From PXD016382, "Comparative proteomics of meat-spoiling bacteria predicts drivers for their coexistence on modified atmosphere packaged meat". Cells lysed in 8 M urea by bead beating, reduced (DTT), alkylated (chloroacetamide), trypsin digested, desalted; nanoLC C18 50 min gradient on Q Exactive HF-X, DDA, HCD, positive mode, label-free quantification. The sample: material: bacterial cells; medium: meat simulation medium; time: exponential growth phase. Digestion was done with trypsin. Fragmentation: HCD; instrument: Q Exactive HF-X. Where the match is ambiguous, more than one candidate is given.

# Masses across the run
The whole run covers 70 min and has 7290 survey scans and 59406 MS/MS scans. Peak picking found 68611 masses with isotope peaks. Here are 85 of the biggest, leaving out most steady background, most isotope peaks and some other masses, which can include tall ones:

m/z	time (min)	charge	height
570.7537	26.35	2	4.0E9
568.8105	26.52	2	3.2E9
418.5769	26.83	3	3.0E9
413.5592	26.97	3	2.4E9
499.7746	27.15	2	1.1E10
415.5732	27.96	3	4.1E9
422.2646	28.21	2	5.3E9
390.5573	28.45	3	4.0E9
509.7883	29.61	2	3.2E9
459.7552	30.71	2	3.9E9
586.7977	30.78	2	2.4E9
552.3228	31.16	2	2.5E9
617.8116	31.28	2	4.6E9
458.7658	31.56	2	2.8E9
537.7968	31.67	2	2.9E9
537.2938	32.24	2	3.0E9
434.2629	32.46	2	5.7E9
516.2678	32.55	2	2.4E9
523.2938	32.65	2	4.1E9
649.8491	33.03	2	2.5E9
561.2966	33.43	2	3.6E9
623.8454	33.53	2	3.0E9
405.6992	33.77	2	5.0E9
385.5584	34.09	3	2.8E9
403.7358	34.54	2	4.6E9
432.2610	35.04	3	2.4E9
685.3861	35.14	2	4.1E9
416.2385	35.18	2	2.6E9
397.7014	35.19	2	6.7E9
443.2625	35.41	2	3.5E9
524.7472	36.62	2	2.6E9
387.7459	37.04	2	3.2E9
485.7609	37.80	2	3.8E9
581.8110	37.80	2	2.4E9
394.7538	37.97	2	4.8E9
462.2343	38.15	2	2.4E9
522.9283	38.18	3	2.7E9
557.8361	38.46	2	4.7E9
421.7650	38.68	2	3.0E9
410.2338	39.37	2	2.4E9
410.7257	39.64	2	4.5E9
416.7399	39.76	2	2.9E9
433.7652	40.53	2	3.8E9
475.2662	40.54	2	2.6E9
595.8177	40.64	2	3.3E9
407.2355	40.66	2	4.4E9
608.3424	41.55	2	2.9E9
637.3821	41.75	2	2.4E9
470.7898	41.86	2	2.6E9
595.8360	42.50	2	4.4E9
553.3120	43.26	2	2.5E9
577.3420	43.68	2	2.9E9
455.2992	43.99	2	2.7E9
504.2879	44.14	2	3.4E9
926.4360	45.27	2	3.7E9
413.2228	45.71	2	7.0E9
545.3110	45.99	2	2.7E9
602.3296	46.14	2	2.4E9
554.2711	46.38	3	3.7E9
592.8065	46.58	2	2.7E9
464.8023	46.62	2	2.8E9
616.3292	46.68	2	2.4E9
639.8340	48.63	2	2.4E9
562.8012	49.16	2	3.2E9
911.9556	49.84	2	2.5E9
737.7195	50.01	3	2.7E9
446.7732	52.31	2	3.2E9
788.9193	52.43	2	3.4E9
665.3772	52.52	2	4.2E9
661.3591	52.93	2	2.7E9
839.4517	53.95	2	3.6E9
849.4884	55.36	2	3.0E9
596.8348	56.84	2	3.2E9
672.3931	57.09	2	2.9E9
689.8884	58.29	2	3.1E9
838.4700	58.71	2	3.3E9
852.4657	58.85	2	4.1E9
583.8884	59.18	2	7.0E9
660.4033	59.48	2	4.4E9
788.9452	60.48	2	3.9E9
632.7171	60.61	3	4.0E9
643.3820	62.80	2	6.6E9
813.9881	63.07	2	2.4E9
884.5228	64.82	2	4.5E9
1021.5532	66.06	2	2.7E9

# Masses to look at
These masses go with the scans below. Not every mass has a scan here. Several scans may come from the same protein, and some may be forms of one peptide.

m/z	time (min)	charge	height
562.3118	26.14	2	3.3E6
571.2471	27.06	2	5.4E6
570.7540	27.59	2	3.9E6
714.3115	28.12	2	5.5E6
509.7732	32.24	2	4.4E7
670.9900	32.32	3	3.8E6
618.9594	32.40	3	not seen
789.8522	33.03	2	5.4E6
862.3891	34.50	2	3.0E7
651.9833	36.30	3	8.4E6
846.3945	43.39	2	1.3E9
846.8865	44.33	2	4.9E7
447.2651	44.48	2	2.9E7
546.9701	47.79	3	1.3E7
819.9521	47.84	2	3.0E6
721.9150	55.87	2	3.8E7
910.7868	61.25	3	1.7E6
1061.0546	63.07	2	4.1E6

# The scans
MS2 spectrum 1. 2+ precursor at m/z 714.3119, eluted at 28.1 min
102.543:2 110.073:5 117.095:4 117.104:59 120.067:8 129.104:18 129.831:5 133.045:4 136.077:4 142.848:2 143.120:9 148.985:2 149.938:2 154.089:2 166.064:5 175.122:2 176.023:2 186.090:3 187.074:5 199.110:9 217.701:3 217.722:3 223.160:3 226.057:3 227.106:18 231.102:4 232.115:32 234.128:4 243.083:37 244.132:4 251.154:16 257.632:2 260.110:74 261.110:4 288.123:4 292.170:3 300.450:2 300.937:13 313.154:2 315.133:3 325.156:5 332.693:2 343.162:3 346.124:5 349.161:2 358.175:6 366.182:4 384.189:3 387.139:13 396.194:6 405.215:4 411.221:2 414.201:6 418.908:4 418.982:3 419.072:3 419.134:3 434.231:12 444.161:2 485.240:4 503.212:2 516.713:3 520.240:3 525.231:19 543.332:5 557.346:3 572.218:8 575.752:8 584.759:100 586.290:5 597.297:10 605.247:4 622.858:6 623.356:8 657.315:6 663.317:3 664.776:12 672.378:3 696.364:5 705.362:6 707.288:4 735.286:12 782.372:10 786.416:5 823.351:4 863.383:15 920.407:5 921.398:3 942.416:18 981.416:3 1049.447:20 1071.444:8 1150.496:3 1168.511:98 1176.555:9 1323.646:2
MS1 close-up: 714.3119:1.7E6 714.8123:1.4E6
Assignment: VC[Carbamidomethyl]PEC[Carbamidomethyl]GQYKGET
Assignment confidence: 99%
Next best: none
Source protein: Large ribosomal subunit protein bL32 (rpmF, A0A1D2KPS4)
Peak annotations:
- y1, 120.067
- y4, 434.231
- y5, 597.297
- y7, 782.372
- y8, 942.416
- y10, 1168.511
- y10(2+), 584.759
- y11(2+), 664.776
- b2, 260.110
- y2-18, 231.102
- y3-18, 288.123
- y10-18, 1150.496
- y10-18(2+), 575.752
- a2, 232.115
- internal GQ, 186.090
- internal GE, 187.074
- internal PE-28, 199.110
- internal PE, 227.106
- internal YK, 292.170
- internal C[Carbamidomethyl]GQ, 346.124
- internal C[Carbamidomethyl]PE, 387.139
- internal PEC[Carbamidomethyl]G, 444.161
- internal PEC[Carbamidomethyl]GQ, 572.218
- internal PEC[Carbamidomethyl]GQY, 735.286
- C(cam) immonium, 133.045
- Y immonium, 136.077

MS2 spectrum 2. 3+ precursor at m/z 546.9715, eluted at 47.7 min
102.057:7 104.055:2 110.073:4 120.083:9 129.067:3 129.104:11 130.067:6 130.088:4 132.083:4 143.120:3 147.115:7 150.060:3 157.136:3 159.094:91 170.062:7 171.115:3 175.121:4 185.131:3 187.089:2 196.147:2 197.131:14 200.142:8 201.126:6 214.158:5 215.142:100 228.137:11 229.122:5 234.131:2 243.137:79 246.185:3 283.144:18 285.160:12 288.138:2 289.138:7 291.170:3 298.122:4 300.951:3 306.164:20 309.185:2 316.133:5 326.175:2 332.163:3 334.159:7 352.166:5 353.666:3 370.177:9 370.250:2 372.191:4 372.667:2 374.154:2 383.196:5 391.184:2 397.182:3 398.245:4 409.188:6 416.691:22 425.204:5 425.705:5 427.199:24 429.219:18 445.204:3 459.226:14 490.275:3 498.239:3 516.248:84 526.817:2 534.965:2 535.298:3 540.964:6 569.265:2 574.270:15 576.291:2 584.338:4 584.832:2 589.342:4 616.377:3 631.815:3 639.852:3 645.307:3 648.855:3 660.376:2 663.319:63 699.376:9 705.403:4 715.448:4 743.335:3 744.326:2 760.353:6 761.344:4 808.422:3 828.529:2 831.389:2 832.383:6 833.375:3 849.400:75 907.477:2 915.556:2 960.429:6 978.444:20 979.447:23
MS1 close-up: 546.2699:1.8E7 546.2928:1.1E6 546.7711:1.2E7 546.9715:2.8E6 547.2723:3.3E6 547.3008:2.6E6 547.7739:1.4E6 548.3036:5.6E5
Assignment: QITEDHSLVQELVK
Assignment confidence: 90%
Next best: none
Source protein: Serine/threonine phosphatase stp (prpC, A0A1D2L429)
Peak annotations:
- y1, 147.115
- y2, 246.185
- y5, 616.377
- y6, 715.448
- y7, 828.529
- y8, 915.556
- y9(2+), 526.817
- y10(2+), 584.338
- y11(2+), 648.855
- y12(2+), 699.376
- b10(2+), 576.291
- y1-18, 129.104
- y1-17, 130.088
- y11-18(2+), 639.852
- b3-17, 326.175
- b5-18, 569.265
- b6-18(2+), 353.666
- b7-18(2+), 397.182
- b11-18(2+), 631.815
- a2, 214.158
- prec-18(3+), 540.964
- E immonium, 102.057
- H immonium, 110.073

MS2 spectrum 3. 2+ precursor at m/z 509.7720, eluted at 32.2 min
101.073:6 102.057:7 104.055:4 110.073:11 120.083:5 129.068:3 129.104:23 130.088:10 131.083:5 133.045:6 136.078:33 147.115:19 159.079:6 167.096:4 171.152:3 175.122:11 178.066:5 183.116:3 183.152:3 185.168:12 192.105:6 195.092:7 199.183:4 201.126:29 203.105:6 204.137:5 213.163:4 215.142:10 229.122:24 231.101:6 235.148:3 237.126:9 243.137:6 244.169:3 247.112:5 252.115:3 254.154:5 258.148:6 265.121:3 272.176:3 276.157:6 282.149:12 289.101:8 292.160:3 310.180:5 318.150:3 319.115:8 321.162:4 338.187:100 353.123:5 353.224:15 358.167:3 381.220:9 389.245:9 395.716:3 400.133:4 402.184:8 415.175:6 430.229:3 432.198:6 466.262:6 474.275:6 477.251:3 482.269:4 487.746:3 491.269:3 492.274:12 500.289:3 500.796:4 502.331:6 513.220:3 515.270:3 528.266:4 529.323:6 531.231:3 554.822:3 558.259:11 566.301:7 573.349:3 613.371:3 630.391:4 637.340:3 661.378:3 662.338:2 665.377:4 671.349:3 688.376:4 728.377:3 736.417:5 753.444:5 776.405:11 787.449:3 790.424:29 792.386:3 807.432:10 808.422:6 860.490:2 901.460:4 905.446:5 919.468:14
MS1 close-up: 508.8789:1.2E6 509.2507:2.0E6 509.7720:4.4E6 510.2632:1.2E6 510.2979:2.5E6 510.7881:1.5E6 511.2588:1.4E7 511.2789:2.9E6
Assignment: VEC[Carbamidomethyl]QIIEK
Assignment confidence: 99%
Next best: none
Source protein: Serine/threonine phosphatase stp (prpC, A0A1D2L429)
Peak annotations:
- y1, 147.115
- y2, 276.157
- y3, 389.245
- y4, 502.331
- y5, 630.391
- y6, 790.424
- y6(2+), 395.716
- y7, 919.468
- b2, 229.122
- y1-18, 129.104
- y1-17, 130.088
- y2-18, 258.148
- y5-17, 613.371
- y7-18, 901.460
- a2, 201.126
- internal C[Carbamidomethyl]QI, 402.184
- internal C[Carbamidomethyl]QII, 515.270
- internal EC[Carbamidomethyl]QI, 531.231
- Q immonium, 101.073
- E immonium, 102.057
- C(cam) immonium, 133.045

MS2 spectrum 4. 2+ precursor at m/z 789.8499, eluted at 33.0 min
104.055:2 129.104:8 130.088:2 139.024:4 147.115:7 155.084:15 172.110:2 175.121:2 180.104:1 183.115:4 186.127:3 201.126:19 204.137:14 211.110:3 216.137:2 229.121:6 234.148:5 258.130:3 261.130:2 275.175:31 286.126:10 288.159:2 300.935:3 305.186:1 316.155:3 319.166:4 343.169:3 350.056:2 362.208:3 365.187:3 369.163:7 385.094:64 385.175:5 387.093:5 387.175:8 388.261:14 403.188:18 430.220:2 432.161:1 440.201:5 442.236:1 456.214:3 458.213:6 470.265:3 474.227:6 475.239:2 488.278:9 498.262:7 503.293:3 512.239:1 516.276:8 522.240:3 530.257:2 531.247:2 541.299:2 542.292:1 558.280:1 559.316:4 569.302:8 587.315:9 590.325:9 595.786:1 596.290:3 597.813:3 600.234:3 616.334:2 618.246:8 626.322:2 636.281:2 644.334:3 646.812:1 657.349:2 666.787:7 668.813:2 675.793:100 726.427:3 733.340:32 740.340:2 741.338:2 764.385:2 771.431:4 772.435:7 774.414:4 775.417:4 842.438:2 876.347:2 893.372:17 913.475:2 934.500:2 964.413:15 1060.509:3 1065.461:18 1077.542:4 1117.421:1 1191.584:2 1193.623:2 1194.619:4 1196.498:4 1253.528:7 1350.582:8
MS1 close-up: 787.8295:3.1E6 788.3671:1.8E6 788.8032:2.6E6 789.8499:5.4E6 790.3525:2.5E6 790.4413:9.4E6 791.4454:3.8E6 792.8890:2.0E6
Assignment: EVPGMTAC[Carbamidomethyl]PNC[Carbamidomethyl]GASK
Assignment confidence: 99%
Next best: none
Source protein: Large ribosomal subunit protein bL32 (rpmF, A0A1D2KPS4)
Peak annotations:
- y1, 147.115
- y2, 234.148
- y3, 305.186
- y4, 362.208
- y5, 522.240
- y6, 636.281
- y7, 733.340
- y8, 893.372
- y9, 964.413
- y10, 1065.461
- y11, 1196.498
- y12, 1253.528
- y13, 1350.582
- y13(2+), 675.793
- b2, 229.121
- y1-18, 129.104
- y1-17, 130.088
- y2-18, 216.137
- y3-17, 288.159
- y8-17, 876.347
- y13-18(2+), 666.787
- b2-18, 211.110
- b4-18, 365.187
- a2, 201.126
- internal PG, 155.084
- internal PGM, 286.126
- internal PGMT, 387.175
- internal PGMTA, 458.213
- internal PGMTAC[Carbamidomethyl], 618.246
- M immonium, 104.055

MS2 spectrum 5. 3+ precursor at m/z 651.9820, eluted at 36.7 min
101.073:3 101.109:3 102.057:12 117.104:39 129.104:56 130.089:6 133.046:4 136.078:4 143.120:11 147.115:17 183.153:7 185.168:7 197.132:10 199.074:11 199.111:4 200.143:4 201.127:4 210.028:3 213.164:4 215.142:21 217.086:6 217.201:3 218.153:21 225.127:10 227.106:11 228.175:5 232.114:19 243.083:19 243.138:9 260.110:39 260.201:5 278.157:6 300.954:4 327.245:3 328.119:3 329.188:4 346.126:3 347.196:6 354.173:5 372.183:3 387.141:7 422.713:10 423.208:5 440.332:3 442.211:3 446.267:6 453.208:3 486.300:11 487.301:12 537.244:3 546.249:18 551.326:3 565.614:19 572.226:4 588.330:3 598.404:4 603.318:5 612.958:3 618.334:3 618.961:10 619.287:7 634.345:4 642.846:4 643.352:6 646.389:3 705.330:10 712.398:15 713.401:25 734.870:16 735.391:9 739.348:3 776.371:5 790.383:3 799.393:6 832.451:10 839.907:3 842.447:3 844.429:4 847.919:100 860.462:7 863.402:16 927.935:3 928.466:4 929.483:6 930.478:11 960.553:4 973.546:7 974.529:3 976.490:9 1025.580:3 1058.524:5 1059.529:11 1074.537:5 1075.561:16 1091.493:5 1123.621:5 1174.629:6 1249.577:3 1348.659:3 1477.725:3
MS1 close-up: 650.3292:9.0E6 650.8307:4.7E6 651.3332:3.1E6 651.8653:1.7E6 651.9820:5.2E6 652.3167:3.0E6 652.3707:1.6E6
Relative to scan 1, this peptide measures about 526.31 Da heavier. The peaks in common include that scan's b2. Shifted by that mass, divided by the ion's charge: that scan's y1 to 646.389 (y6 here), y4 to 960.553 (y9 here), y5 to 1123.621 (y10 here), y10(2+) to 847.919 (y15(2+) here), y11(2+) to 927.935 (y16(2+) here).
Assignment: VC[Carbamidomethyl]PEC[Carbamidomethyl]GQYKGETVVEAK
Assignment confidence: 99%
Next best: none
Source protein: Large ribosomal subunit protein bL32 (rpmF, A0A1D2KPS4)
Peak annotations:
- y1, 147.115
- y2, 218.153
- y3, 347.196
- y4, 446.267
- y6, 646.389
- y8, 832.451
- y9, 960.553
- y10, 1123.621
- y13(2+), 734.870
- y14(2+), 799.393
- y15(2+), 847.919
- y15(3+), 565.614
- y16(2+), 927.935
- y16(3+), 618.961
- b2, 260.110
- y1-18, 129.104
- y1-17, 130.089
- y2-18, 200.143
- y2-17, 201.127
- y3-18, 329.188
- y14-18(2+), 790.383
- a2, 232.114
- internal C[Carbamidomethyl]GQ, 346.126
- internal C[Carbamidomethyl]PE, 387.141
- internal PEC[Carbamidomethyl]GQ, 572.226
- Q immonium, 101.073
- K immonium, 101.109
- E immonium, 102.057
- C(cam) immonium, 133.046
- Y immonium, 136.078

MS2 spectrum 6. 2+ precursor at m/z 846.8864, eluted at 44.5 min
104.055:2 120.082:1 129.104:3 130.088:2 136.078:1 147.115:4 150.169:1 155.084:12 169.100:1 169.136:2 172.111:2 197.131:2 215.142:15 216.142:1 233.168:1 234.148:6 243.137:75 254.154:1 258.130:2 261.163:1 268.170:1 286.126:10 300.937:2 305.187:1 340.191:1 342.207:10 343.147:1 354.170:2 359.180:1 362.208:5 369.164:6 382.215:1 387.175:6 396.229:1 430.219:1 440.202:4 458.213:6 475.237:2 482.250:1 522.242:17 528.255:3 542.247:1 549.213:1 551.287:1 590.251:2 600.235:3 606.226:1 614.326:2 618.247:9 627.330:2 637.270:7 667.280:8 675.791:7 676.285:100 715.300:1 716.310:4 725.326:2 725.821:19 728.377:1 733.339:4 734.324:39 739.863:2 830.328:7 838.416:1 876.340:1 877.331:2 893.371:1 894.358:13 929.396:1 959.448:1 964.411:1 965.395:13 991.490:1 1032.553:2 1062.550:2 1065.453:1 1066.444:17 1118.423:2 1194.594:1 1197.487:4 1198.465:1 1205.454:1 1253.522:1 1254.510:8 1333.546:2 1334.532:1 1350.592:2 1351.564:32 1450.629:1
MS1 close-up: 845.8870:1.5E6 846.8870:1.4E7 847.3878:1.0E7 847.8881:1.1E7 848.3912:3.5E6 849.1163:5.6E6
Relative to scan 4, this peptide measures about 114.07 Da heavier. The peaks in common include that scan's y1, y2, y3, y4 and y5.
Assignment: LEVPGMTAC[Carbamidomethyl]PN[Deamidated]C[Carbamidomethyl]GASK
Assignment confidence: 99%
Next best: none
Source protein: Large ribosomal subunit protein bL32 (rpmF, A0A1D2KPS4)
Peak annotations:
- y1, 147.115
- y2, 234.148
- y3, 305.187
- y4, 362.208
- y5, 522.242
- y6, 637.270
- y7, 734.324
- y8, 894.358
- y9, 965.395
- y10, 1066.444
- y11, 1197.487
- y12, 1254.510
- y13, 1351.564
- y13(2+), 676.285
- y14, 1450.629
- y14(2+), 725.821
- b2, 243.137
- b3, 342.207
- b6, 627.330
- b7, 728.377
- b9, 959.448
- y1-18, 129.104
- y1-17, 130.088
- y7-18, 716.310
- y8-18, 876.340
- y8-17, 877.331
- y13-18, 1333.546
- y13-17, 1334.532
- y13-18(2+), 667.280
- a2, 215.142
- internal PG, 155.084
- internal VP-28, 169.136
- internal VP, 197.131
- internal VPG, 254.154
- internal PGM, 286.126
- internal PGMT, 387.175
- internal PGMTA, 458.213
- internal PGMTAC[Carbamidomethyl], 618.247
- M immonium, 104.055

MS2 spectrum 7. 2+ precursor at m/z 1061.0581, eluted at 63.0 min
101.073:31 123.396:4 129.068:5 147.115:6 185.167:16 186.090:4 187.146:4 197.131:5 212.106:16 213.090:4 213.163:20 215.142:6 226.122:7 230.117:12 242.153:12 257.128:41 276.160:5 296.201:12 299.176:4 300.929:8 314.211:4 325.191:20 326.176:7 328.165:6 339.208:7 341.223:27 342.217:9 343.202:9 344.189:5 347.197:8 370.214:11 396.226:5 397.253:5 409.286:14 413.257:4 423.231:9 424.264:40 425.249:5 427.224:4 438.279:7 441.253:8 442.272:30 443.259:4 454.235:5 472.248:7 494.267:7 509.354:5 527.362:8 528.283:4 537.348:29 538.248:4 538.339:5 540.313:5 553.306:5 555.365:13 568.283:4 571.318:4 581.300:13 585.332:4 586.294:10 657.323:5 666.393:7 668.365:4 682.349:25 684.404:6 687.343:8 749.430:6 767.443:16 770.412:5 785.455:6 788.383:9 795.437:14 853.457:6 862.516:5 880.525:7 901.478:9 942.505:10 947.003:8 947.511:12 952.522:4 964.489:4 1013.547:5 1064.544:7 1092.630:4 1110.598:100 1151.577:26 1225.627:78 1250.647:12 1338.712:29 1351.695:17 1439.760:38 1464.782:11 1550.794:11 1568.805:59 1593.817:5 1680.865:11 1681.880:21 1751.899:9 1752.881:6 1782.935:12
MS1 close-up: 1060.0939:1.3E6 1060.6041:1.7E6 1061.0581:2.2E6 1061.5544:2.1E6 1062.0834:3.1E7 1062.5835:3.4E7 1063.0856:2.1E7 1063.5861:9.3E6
Assignment: AGQIASELTVSYLTTYFEK
Assignment confidence: 99%
Next best: none
Source protein: Serine/threonine phosphatase stp (prpC, A0A1D2L429)
Peak annotations:
- y1, 147.115
- y2, 276.160
- y3, 423.231
- y4, 586.294
- y5, 687.343
- y7, 901.478
- y8, 1064.544
- y9, 1151.577
- y10, 1250.647
- y11, 1351.695
- y12, 1464.782
- y13, 1593.817
- y14, 1680.865
- y15, 1751.899
- b2, 129.068
- b3, 257.128
- b4, 370.214
- b5, 441.253
- b6, 528.283
- b7, 657.323
- b8, 770.412
- y4-18, 568.283
- b9-18, 853.457
- b10-18, 952.522
- a2, 101.073
- a4, 342.217
- a5, 413.257
- internal LTV-18, 296.201
- internal GQI, 299.176
- internal LTV, 314.211
- internal ELT-18, 326.176
- internal ELT, 344.189
- internal ELTV, 443.259
- y14 M+1, 1681.880

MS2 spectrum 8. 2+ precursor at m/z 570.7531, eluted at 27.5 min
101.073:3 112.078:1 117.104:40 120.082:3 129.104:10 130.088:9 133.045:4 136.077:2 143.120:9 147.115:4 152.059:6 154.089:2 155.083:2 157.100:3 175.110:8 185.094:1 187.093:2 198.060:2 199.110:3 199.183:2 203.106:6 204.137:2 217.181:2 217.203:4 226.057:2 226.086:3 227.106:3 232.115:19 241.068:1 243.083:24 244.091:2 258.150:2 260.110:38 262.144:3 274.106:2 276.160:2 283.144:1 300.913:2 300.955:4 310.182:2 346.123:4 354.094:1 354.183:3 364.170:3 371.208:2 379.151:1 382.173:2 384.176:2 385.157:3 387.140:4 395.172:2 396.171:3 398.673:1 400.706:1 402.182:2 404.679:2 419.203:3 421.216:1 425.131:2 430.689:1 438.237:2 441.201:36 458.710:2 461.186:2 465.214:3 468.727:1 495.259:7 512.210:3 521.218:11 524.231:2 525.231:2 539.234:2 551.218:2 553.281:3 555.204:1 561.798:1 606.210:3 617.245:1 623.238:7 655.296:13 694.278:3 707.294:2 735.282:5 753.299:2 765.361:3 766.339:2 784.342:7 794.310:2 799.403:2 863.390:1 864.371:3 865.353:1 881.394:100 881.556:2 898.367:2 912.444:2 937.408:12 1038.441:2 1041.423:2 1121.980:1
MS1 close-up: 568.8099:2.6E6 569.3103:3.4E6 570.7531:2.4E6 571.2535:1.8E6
Against scan 1, this peptide measures about 287.12 Da lighter. The peaks in common include that scan's b2. Shifted by that mass: that scan's y4 to 147.115 (y1 here), y5 to 310.182 (y2 here), y7 to 495.259 (y4 here), y8 to 655.296 (y5 here), y10 to 881.394 (y7 here).
Assignment: VC[Carbamidomethyl]PEC[Carbamidomethyl]GQYK
Assignment confidence: 99%
Next best: none
Source protein: Large ribosomal subunit protein bL32 (rpmF, A0A1D2KPS4)
Peak annotations:
- y1, 147.115
- y2, 310.182
- y3, 438.237
- y4, 495.259
- y5, 655.296
- y6, 784.342
- y7, 881.394
- y7(2+), 441.201
- y8, 1041.423
- y8(2+), 521.218
- b2, 260.110
- y1-18, 129.104
- y1-17, 130.088
- y3-17, 421.216
- y7-18, 863.390
- y7-17, 864.371
- y8-18(2+), 512.210
- a2, 232.115
- internal PE-28, 199.110
- internal PE, 227.106
- internal C[Carbamidomethyl]GQ, 346.123
- internal C[Carbamidomethyl]PE, 387.140
- Q immonium, 101.073
- C(cam) immonium, 133.045
- Y immonium, 136.077

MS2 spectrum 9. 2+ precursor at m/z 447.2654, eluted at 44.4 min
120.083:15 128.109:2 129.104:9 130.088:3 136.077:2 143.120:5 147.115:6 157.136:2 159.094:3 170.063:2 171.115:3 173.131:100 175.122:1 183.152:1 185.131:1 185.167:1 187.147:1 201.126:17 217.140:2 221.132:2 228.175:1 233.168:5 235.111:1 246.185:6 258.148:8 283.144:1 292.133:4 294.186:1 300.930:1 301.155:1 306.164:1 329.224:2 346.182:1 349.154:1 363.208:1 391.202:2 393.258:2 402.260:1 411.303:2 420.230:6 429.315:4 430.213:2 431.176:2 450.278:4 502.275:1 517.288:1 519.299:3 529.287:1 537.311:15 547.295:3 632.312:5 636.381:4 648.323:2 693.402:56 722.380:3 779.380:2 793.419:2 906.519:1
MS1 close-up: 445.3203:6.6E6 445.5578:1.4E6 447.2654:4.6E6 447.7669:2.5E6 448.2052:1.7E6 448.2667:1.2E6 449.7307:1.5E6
Assignment: SLGVSGFVK
Assignment confidence: 99%
Next best: none
Source protein: Serine/threonine phosphatase stp (prpC, A0A1D2L429)
Peak annotations:
- y1, 147.115
- y2, 246.185
- y3, 393.258
- y4, 450.278
- y5, 537.311
- y6, 636.381
- y7, 693.402
- b2, 201.126
- b3, 258.148
- y1-18, 129.104
- y1-17, 130.088
- y2-18, 228.175
- y5-18, 519.299
- a2, 173.131
- internal LG-28, 143.120
- internal LG, 171.115
- internal SGF, 292.133
- internal GVSG, 301.155
- internal VSGF, 391.202
- F immonium, 120.083

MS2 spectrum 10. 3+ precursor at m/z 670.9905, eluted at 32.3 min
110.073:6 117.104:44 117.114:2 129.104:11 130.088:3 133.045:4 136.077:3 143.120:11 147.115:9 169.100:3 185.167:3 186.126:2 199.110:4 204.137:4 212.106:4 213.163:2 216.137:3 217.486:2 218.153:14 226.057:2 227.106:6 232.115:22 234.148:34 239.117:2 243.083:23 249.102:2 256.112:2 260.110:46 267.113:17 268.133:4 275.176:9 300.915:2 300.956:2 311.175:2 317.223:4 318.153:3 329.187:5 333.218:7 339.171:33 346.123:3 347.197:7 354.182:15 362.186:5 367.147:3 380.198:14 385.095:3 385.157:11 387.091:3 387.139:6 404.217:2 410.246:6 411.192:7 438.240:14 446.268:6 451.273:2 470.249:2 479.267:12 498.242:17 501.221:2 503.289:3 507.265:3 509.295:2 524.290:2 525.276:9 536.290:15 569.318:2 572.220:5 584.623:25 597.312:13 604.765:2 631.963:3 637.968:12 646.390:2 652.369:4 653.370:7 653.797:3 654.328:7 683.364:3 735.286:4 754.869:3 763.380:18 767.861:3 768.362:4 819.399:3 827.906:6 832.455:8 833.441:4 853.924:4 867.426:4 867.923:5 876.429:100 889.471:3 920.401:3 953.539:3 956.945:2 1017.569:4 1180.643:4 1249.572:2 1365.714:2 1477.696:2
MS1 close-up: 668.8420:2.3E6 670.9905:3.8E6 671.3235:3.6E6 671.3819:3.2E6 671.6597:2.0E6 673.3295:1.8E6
Assignment: VC[Carbamidomethyl]PEC[Carbamidomethyl]GQYKGE[Carbamidomethyl]TVVEAK
Assignment confidence: 50%
Next best: VC[Carbamidomethyl]PEC[Carbamidomethyl]GQYK[Carbamidomethyl]GETVVEAK (25%)
Same sequence; the site is what is uncertain.
Source protein: Large ribosomal subunit protein bL32 (rpmF, A0A1D2KPS4), if the peptide is right
Peak annotations, taking the likeliest candidate:
- y1, 147.115
- y2, 218.153
- y3, 347.197
- y4, 446.268
- y6, 646.390
- y7, 832.455
- y8, 889.471
- y9, 1017.569
- y9(2+), 509.295
- y10, 1180.643
- y12, 1365.714
- y12(2+), 683.364
- y13(2+), 763.380
- y14(2+), 827.906
- y15(2+), 876.429
- y15(3+), 584.623
- y16(3+), 637.968
- b2, 260.110
- y1-18, 129.104
- y1-17, 130.088
- y3-18, 329.187
- y13-17(2+), 754.869
- y15-18(2+), 867.426
- y15-17(2+), 867.923
- a2, 232.115
- internal C[Carbamidomethyl]GQ, 346.123
- internal C[Carbamidomethyl]PE, 387.139
- internal PEC[Carbamidomethyl]GQ, 572.220
- internal PEC[Carbamidomethyl]GQY, 735.286
- C(cam) immonium, 133.045
- Y immonium, 136.077

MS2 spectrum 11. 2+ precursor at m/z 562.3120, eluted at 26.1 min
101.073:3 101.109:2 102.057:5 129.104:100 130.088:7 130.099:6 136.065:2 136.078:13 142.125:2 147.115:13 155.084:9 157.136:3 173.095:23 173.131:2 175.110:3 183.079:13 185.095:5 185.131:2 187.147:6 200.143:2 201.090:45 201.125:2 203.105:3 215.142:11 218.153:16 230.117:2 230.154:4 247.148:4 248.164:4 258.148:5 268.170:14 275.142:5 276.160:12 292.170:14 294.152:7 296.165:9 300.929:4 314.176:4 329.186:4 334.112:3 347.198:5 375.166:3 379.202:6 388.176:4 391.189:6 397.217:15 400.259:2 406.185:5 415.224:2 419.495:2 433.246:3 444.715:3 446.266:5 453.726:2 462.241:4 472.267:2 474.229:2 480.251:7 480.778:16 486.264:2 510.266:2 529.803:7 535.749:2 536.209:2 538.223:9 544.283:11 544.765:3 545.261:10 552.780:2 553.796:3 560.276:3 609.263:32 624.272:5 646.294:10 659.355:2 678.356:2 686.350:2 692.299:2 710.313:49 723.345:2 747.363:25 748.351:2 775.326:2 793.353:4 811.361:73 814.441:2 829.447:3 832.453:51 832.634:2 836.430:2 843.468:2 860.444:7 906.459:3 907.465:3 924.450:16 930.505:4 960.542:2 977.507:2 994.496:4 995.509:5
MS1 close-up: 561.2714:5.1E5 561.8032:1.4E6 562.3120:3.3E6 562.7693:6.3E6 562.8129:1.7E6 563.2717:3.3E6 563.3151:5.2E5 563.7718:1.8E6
Relative to scan 5, this peptide measures about 830.31 Da lighter. Recurring here: scan 5's y1, y2, y3, y4, y8 and y9.
Assignment: YKGETVVEAK
Assignment confidence: 99%
Next best: none
Source protein: Large ribosomal subunit protein bL32 (rpmF, A0A1D2KPS4)
Peak annotations:
- y1, 147.115
- y2, 218.153
- y3, 347.198
- y4, 446.266
- y8, 832.453
- y9, 960.542
- y9(2+), 480.778
- b2, 292.170
- b6, 678.356
- b9, 977.507
- y1-18, 129.104
- y1-17, 130.088
- y2-18, 200.143
- y2-17, 201.125
- y3-18, 329.186
- y8-18, 814.441
- y9-17(2+), 472.267
- b2-17, 275.142
- b9-18(2+), 480.251
- prec-17(2+), 553.796
- K immonium, 101.109
- E immonium, 102.057
- Y immonium, 136.078

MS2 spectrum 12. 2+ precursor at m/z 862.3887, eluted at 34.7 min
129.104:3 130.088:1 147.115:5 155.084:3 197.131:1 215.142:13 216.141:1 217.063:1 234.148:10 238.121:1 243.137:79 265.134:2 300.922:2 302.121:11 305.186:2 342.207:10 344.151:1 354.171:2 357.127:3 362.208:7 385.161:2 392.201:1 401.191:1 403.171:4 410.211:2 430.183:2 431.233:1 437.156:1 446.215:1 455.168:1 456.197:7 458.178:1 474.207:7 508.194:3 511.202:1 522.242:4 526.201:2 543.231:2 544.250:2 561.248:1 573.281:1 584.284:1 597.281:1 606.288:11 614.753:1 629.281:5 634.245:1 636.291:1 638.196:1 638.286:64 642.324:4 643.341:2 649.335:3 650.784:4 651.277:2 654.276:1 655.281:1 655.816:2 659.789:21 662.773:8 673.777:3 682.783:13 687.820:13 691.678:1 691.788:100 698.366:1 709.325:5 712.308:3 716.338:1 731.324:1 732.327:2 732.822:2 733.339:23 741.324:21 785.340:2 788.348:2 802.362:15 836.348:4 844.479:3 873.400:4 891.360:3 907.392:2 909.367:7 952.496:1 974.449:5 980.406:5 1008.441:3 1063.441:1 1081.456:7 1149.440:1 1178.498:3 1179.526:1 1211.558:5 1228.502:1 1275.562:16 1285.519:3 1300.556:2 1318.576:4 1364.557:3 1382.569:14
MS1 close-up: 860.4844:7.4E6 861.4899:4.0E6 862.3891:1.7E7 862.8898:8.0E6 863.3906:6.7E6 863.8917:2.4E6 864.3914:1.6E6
Relative to scan 6, the neutral mass is about 31.00 Da heavier. Recurring here: that scan's b2, b3, y1, y2, y3, y4 and y5. Shifted by that mass, divided by the ion's charge: scan 6's y11 to 1228.502, y12 to 1285.519, y13 to 1382.569, y13(2+) to 691.788, y14(2+) to 741.324.
Assignment: LEVPGM[Oxidation]TAC[Carbamidomethyl]P[Oxidation]NC[Carbamidomethyl]GASK
Assignment confidence: 75%
Next best: none
Source protein: Large ribosomal subunit protein bL32 (rpmF, A0A1D2KPS4), if the peptide is right
Peak annotations:
- y1, 147.115
- y2, 234.148
- y3, 305.186
- y4, 362.208
- y5, 522.242
- y6, 636.291
- y8, 909.367
- y9, 980.406
- y10, 1081.456
- y11, 1228.502
- y11(2+), 614.753
- y12, 1285.519
- y13, 1382.569
- y13(2+), 691.788
- y14(2+), 741.324
- b2, 243.137
- b3, 342.207
- y1-18, 129.104
- y1-17, 130.088
- y7-18, 731.324
- y8-18, 891.360
- y10-18, 1063.441
- y13-64, 1318.576
- y13-18, 1364.557
- y13-64(2+), 659.789
- y13-18(2+), 682.783
- y14-64(2+), 709.325
- a2, 215.142
- internal PG, 155.084
- internal VP, 197.131
- internal PGM[Oxidation], 302.121
- internal VPGM[Oxidation], 401.191
- internal PGM[Oxidation]T, 403.171
- internal PGM[Oxidation]TA, 474.207
- internal PGM[Oxidation]TAC[Carbamidomethyl], 634.245

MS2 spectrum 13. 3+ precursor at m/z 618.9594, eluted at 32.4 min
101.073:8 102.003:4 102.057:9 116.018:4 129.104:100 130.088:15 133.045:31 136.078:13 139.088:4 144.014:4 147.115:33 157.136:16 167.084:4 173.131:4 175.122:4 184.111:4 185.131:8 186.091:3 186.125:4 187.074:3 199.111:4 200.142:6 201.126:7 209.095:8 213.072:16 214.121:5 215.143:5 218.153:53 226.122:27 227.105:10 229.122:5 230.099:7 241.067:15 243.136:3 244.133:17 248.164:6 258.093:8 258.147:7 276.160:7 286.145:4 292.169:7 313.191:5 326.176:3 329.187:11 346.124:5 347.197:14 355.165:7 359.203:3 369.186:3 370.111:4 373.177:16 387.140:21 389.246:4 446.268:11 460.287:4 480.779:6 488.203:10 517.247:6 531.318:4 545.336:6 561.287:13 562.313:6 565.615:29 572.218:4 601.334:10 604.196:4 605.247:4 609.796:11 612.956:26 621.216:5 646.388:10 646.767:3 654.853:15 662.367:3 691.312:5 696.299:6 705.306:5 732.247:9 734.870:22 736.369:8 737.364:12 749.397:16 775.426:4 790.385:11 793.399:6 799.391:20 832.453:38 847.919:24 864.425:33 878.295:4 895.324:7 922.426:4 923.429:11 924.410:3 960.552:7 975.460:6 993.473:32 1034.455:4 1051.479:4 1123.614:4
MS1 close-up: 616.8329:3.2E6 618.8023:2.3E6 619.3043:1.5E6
Relative to scan 5, the neutral mass is about 99.07 Da lighter. The peaks in common include that scan's y6, y8, y9, y10, y13(2+), y14(2+), y15(2+) and y15(3+).
Assignment: C[Carbamidomethyl]PEC[Carbamidomethyl]GQYKGETVVEAK
Assignment confidence: 99%
Next best: none
Source protein: Large ribosomal subunit protein bL32 (rpmF, A0A1D2KPS4)
Peak annotations:
- y1, 147.115
- y2, 218.153
- y3, 347.197
- y4, 446.268
- y5, 545.336
- y6, 646.388
- y7, 775.426
- y8, 832.453
- y9, 960.552
- y9(2+), 480.779
- y10, 1123.614
- y10(2+), 562.313
- y12(2+), 654.853
- y13(2+), 734.870
- y14(2+), 799.391
- y15(2+), 847.919
- y15(3+), 565.615
- b2, 258.093
- b3, 387.140
- b5, 604.196
- b7, 895.324
- b10(2+), 605.247
- b12(2+), 705.306
- y1-18, 129.104
- y1-17, 130.088
- y2-18, 200.142
- y2-17, 201.126
- y3-18, 329.187
- y14-18(2+), 790.385
- b7-17, 878.295
- b11-18(2+), 646.767
- b12-18(2+), 696.299
- a1, 133.045
- a2, 230.099
- prec-18(3+), 612.956
- internal GQ, 186.091
- internal KG, 186.125
- internal GE, 187.074
- internal PE-28, 199.111
- internal PE-18, 209.095
- internal PE, 227.105
- internal VE, 229.122
- internal YK, 292.169
- internal C[Carbamidomethyl]GQ, 346.124
- internal PEC[Carbamidomethyl]GQ, 572.218
- Q immonium, 101.073
- E immonium, 102.057
- Y immonium, 136.078

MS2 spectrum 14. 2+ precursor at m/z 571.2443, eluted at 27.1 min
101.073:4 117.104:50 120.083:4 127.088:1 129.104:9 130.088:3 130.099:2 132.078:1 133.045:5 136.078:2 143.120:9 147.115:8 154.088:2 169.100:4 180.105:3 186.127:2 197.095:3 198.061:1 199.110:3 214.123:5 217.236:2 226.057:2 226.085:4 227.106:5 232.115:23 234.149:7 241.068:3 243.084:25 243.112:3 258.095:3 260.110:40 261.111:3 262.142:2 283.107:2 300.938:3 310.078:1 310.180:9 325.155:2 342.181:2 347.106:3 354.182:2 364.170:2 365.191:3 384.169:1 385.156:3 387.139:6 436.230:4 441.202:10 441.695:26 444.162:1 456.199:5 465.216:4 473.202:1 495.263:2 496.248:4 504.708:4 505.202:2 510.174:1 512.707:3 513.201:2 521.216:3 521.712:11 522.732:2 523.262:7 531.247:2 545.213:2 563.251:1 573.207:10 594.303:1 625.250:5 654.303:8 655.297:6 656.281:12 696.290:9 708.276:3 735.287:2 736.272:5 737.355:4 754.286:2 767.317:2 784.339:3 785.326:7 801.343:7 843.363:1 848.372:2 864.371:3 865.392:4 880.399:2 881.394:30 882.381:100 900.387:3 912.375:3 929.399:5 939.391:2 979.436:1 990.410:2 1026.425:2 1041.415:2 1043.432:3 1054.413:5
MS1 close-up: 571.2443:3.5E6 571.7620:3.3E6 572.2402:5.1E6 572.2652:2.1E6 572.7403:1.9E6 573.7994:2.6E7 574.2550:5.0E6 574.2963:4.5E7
Relative to scan 8, this peptide measures about 0.98 Da heavier. Recurring here: that scan's b2, y1 and y2. Moved by the same mass, divided by the ion's charge: that scan's y4 to 496.248, y5 to 656.281, y6 to 785.326, y7 to 882.381, y7(2+) to 441.695.
Assignment: VC[Carbamidomethyl]PEC[Carbamidomethyl]GQ[Deamidated]YK
Assignment confidence: 95%
Next best: none
Source protein: Large ribosomal subunit protein bL32 (rpmF, A0A1D2KPS4)
Peak annotations:
- y1, 147.115
- y2, 310.180
- y4, 496.248
- y5, 656.281
- y6, 785.326
- y7, 882.381
- y7(2+), 441.695
- y8(2+), 521.712
- b2, 260.110
- y1-18, 129.104
- y1-17, 130.088
- y6-18, 767.317
- y7-18, 864.371
- y8-18(2+), 512.707
- y8-17(2+), 513.201
- a2, 232.115
- internal EC[Carbamidomethyl]G, 347.106
- internal C[Carbamidomethyl]PE, 387.139
- internal PEC[Carbamidomethyl]G, 444.162
- internal C[Carbamidomethyl]GQ[Deamidated]Y, 510.174
- internal PEC[Carbamidomethyl]GQ[Deamidated], 573.207
- internal PEC[Carbamidomethyl]GQ[Deamidated]Y, 736.272
- C(cam) immonium, 133.045
- Y immonium, 136.078

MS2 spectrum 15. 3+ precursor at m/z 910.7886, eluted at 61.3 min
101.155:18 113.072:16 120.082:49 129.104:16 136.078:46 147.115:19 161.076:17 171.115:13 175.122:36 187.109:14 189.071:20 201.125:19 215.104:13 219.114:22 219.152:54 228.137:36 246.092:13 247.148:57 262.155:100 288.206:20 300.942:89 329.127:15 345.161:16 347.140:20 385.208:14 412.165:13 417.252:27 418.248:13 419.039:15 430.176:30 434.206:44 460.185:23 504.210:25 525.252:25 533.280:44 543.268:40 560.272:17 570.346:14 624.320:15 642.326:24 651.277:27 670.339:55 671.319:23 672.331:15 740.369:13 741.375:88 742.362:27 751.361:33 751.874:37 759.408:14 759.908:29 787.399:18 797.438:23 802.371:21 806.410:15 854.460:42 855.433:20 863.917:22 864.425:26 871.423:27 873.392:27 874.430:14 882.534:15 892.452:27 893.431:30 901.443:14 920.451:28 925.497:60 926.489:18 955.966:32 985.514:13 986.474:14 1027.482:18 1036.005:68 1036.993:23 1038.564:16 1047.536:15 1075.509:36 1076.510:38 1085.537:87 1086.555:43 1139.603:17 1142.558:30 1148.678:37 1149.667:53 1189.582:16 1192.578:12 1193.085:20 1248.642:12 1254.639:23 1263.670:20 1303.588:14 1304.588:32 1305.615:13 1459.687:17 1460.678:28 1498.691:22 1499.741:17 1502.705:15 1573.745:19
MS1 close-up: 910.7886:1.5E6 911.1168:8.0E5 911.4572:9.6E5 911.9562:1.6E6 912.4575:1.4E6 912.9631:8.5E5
Assignment: GMGTTIVC[Carbamidomethyl]AIDIDEDTLAIAHVGDSR
Assignment confidence: 99%
Next best: none
Source protein: Serine/threonine phosphatase stp (prpC, A0A1D2L429)
Peak annotations:
- y1, 175.122
- y2, 262.155
- y4, 434.206
- y5, 533.280
- y6, 670.339
- y7, 741.375
- y8, 854.460
- y9, 925.497
- y10, 1038.564
- y11, 1139.603
- y12, 1254.639
- y14, 1498.691
- y15(2+), 806.410
- y16(2+), 863.917
- y17(2+), 920.451
- y18(2+), 955.966
- y19(2+), 1036.005
- y20(2+), 1085.537
- y22(2+), 1192.578
- b2, 189.071
- b3, 246.092
- b4, 347.140
- y19-17(2+), 1027.482
- y20-18(2+), 1076.510
- b4-18, 329.127
- b5-18, 430.176
- b6-18, 543.268
- b7-18, 642.326
- b8-18, 802.371
- b9-18, 873.392
- b10-18, 986.474
- a2, 161.076
- internal C[Carbamidomethyl]AI, 345.161
- y16(2+) M+1, 864.425
- y22(2+) M+1, 1193.085

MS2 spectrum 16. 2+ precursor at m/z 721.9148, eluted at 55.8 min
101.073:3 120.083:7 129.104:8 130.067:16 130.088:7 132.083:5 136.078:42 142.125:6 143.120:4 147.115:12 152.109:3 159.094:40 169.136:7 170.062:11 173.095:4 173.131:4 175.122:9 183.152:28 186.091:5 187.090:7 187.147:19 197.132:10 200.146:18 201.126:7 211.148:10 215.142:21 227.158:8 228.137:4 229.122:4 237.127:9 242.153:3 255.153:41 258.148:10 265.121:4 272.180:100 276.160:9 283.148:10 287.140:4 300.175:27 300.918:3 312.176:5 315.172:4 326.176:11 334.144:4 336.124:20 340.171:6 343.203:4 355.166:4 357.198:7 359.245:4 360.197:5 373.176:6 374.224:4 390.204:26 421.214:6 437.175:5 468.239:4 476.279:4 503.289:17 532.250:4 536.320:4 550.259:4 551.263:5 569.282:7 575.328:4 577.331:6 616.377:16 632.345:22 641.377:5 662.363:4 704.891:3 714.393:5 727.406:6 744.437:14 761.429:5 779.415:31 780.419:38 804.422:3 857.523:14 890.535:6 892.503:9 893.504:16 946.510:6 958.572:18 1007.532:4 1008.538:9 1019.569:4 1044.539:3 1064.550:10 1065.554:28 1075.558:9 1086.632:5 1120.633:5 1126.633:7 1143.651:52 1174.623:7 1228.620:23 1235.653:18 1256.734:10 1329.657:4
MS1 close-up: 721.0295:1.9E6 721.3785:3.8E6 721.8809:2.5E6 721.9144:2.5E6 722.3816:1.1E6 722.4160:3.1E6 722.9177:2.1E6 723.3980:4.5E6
Assignment: WLGQTLQLINEK
Assignment confidence: 99%
Next best: none
Source protein: Serine/threonine phosphatase stp (prpC, A0A1D2L429)
Peak annotations:
- y1, 147.115
- y2, 276.160
- y3, 390.204
- y4, 503.289
- y5, 616.377
- y6, 744.437
- y7, 857.523
- y8, 958.572
- y9, 1086.632
- y10, 1143.651
- y11, 1256.734
- b2, 300.175
- b3, 357.198
- y1-18, 129.104
- y1-17, 130.088
- y2-18, 258.148
- y3-17, 373.176
- y6-17, 727.406
- y10-17, 1126.633
- b5-17, 569.282
- a2, 272.180
- internal GQT, 287.140
- internal QTL, 343.203
- Q immonium, 101.073
- W immonium, 159.094
Likely interfering peptide: LTYGDIFGSEALR, charge 2, m/z 721.38; its peaks: y1 175.122, b2 215.142, y3 359.245, b5 550.259, y5 575.328, y6 632.345, y7 779.415, y8 892.503, y9 1007.532, y10 1064.550

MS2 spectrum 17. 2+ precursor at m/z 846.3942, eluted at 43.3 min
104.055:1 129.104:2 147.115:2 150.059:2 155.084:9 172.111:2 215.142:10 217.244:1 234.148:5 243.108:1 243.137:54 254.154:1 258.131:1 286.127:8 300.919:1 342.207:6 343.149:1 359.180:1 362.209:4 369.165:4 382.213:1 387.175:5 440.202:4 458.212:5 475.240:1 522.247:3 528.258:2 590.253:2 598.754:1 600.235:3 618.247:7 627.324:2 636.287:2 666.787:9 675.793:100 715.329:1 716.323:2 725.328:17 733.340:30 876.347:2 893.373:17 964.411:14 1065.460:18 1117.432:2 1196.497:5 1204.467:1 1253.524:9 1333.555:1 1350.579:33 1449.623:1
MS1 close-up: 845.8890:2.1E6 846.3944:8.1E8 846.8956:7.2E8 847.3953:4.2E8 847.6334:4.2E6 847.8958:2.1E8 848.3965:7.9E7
Compared with scan 6, the neutral mass is about 0.98 Da lighter. Shared peaks include that scan's b2, b3, b6, y1, y2, y4 and y5. Shifted by that mass: scan 6's y6 to 636.287, y7 to 733.340, y8 to 893.373, y9 to 964.411, y10 to 1065.460.
Assignment: LEVPGMTAC[Carbamidomethyl]PNC[Carbamidomethyl]GASK
Assignment confidence: 99%
Next best: none
Source protein: Large ribosomal subunit protein bL32 (rpmF, A0A1D2KPS4)
Peak annotations:
- y1, 147.115
- y2, 234.148
- y4, 362.209
- y5, 522.247
- y6, 636.287
- y7, 733.340
- y8, 893.373
- y9, 964.411
- y10, 1065.460
- y11, 1196.497
- y11(2+), 598.754
- y12, 1253.524
- y13, 1350.579
- y13(2+), 675.793
- y14(2+), 725.328
- b2, 243.137
- b3, 342.207
- b6, 627.324
- y1-18, 129.104
- y7-18, 715.329
- y8-17, 876.347
- y13-17, 1333.555
- y13-18(2+), 666.787
- y14-18(2+), 716.323
- a2, 215.142
- internal PG, 155.084
- internal VPG, 254.154
- internal PGM, 286.127
- internal PGMT, 387.175
- internal PGMTA, 458.212
- internal PGMTAC[Carbamidomethyl], 618.247
- M immonium, 104.055

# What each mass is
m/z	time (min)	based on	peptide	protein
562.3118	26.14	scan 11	YKGETVVEAK	rpmF
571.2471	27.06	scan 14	VC[Carbamidomethyl]PEC[Carbamidomethyl]GQ[Deamidated]YK	rpmF
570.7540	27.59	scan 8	VC[Carbamidomethyl]PEC[Carbamidomethyl]GQYK	rpmF
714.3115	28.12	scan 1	VC[Carbamidomethyl]PEC[Carbamidomethyl]GQYKGET	rpmF
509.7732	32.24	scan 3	VEC[Carbamidomethyl]QIIEK	prpC
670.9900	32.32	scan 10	VC[Carbamidomethyl]PEC[Carbamidomethyl]GQYKGE[Carbamidomethyl]TVVEAK (only a guess)	rpmF, if the peptide is right
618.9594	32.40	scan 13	C[Carbamidomethyl]PEC[Carbamidomethyl]GQYKGETVVEAK	rpmF
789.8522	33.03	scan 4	EVPGMTAC[Carbamidomethyl]PNC[Carbamidomethyl]GASK	rpmF
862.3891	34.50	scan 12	LEVPGM[Oxidation]TAC[Carbamidomethyl]P[Oxidation]NC[Carbamidomethyl]GASK (uncertain)	rpmF, if the peptide is right
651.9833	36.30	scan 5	VC[Carbamidomethyl]PEC[Carbamidomethyl]GQYKGETVVEAK	rpmF
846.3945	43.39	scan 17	LEVPGMTAC[Carbamidomethyl]PNC[Carbamidomethyl]GASK	rpmF
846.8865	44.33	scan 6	LEVPGMTAC[Carbamidomethyl]PN[Deamidated]C[Carbamidomethyl]GASK	rpmF
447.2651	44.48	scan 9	SLGVSGFVK	prpC
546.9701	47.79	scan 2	QITEDHSLVQELVK	prpC
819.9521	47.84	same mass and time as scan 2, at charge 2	QITEDHSLVQELVK	prpC
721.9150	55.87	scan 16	WLGQTLQLINEK	prpC
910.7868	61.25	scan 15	GMGTTIVC[Carbamidomethyl]AIDIDEDTLAIAHVGDSR	prpC
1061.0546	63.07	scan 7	AGQIASELTVSYLTTYFEK	prpC

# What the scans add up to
- Scans 1, 4, 5, 6, 8, 11, 13, 14 and 17: 7 peptides of Large ribosomal subunit protein bL32 (rpmF, A0A1D2KPS4). These scans cover residues 22-37 and 42-58 of its 59 residues. Scans 10 and 12 may belong here too.
- Scans 2, 3, 7, 9, 15 and 16: 6 peptides of Serine/threonine phosphatase stp (prpC, A0A1D2L429). These scans cover residues 43-61, 74-85, 98-123, 134-147 and 168-184 of its 250 residues.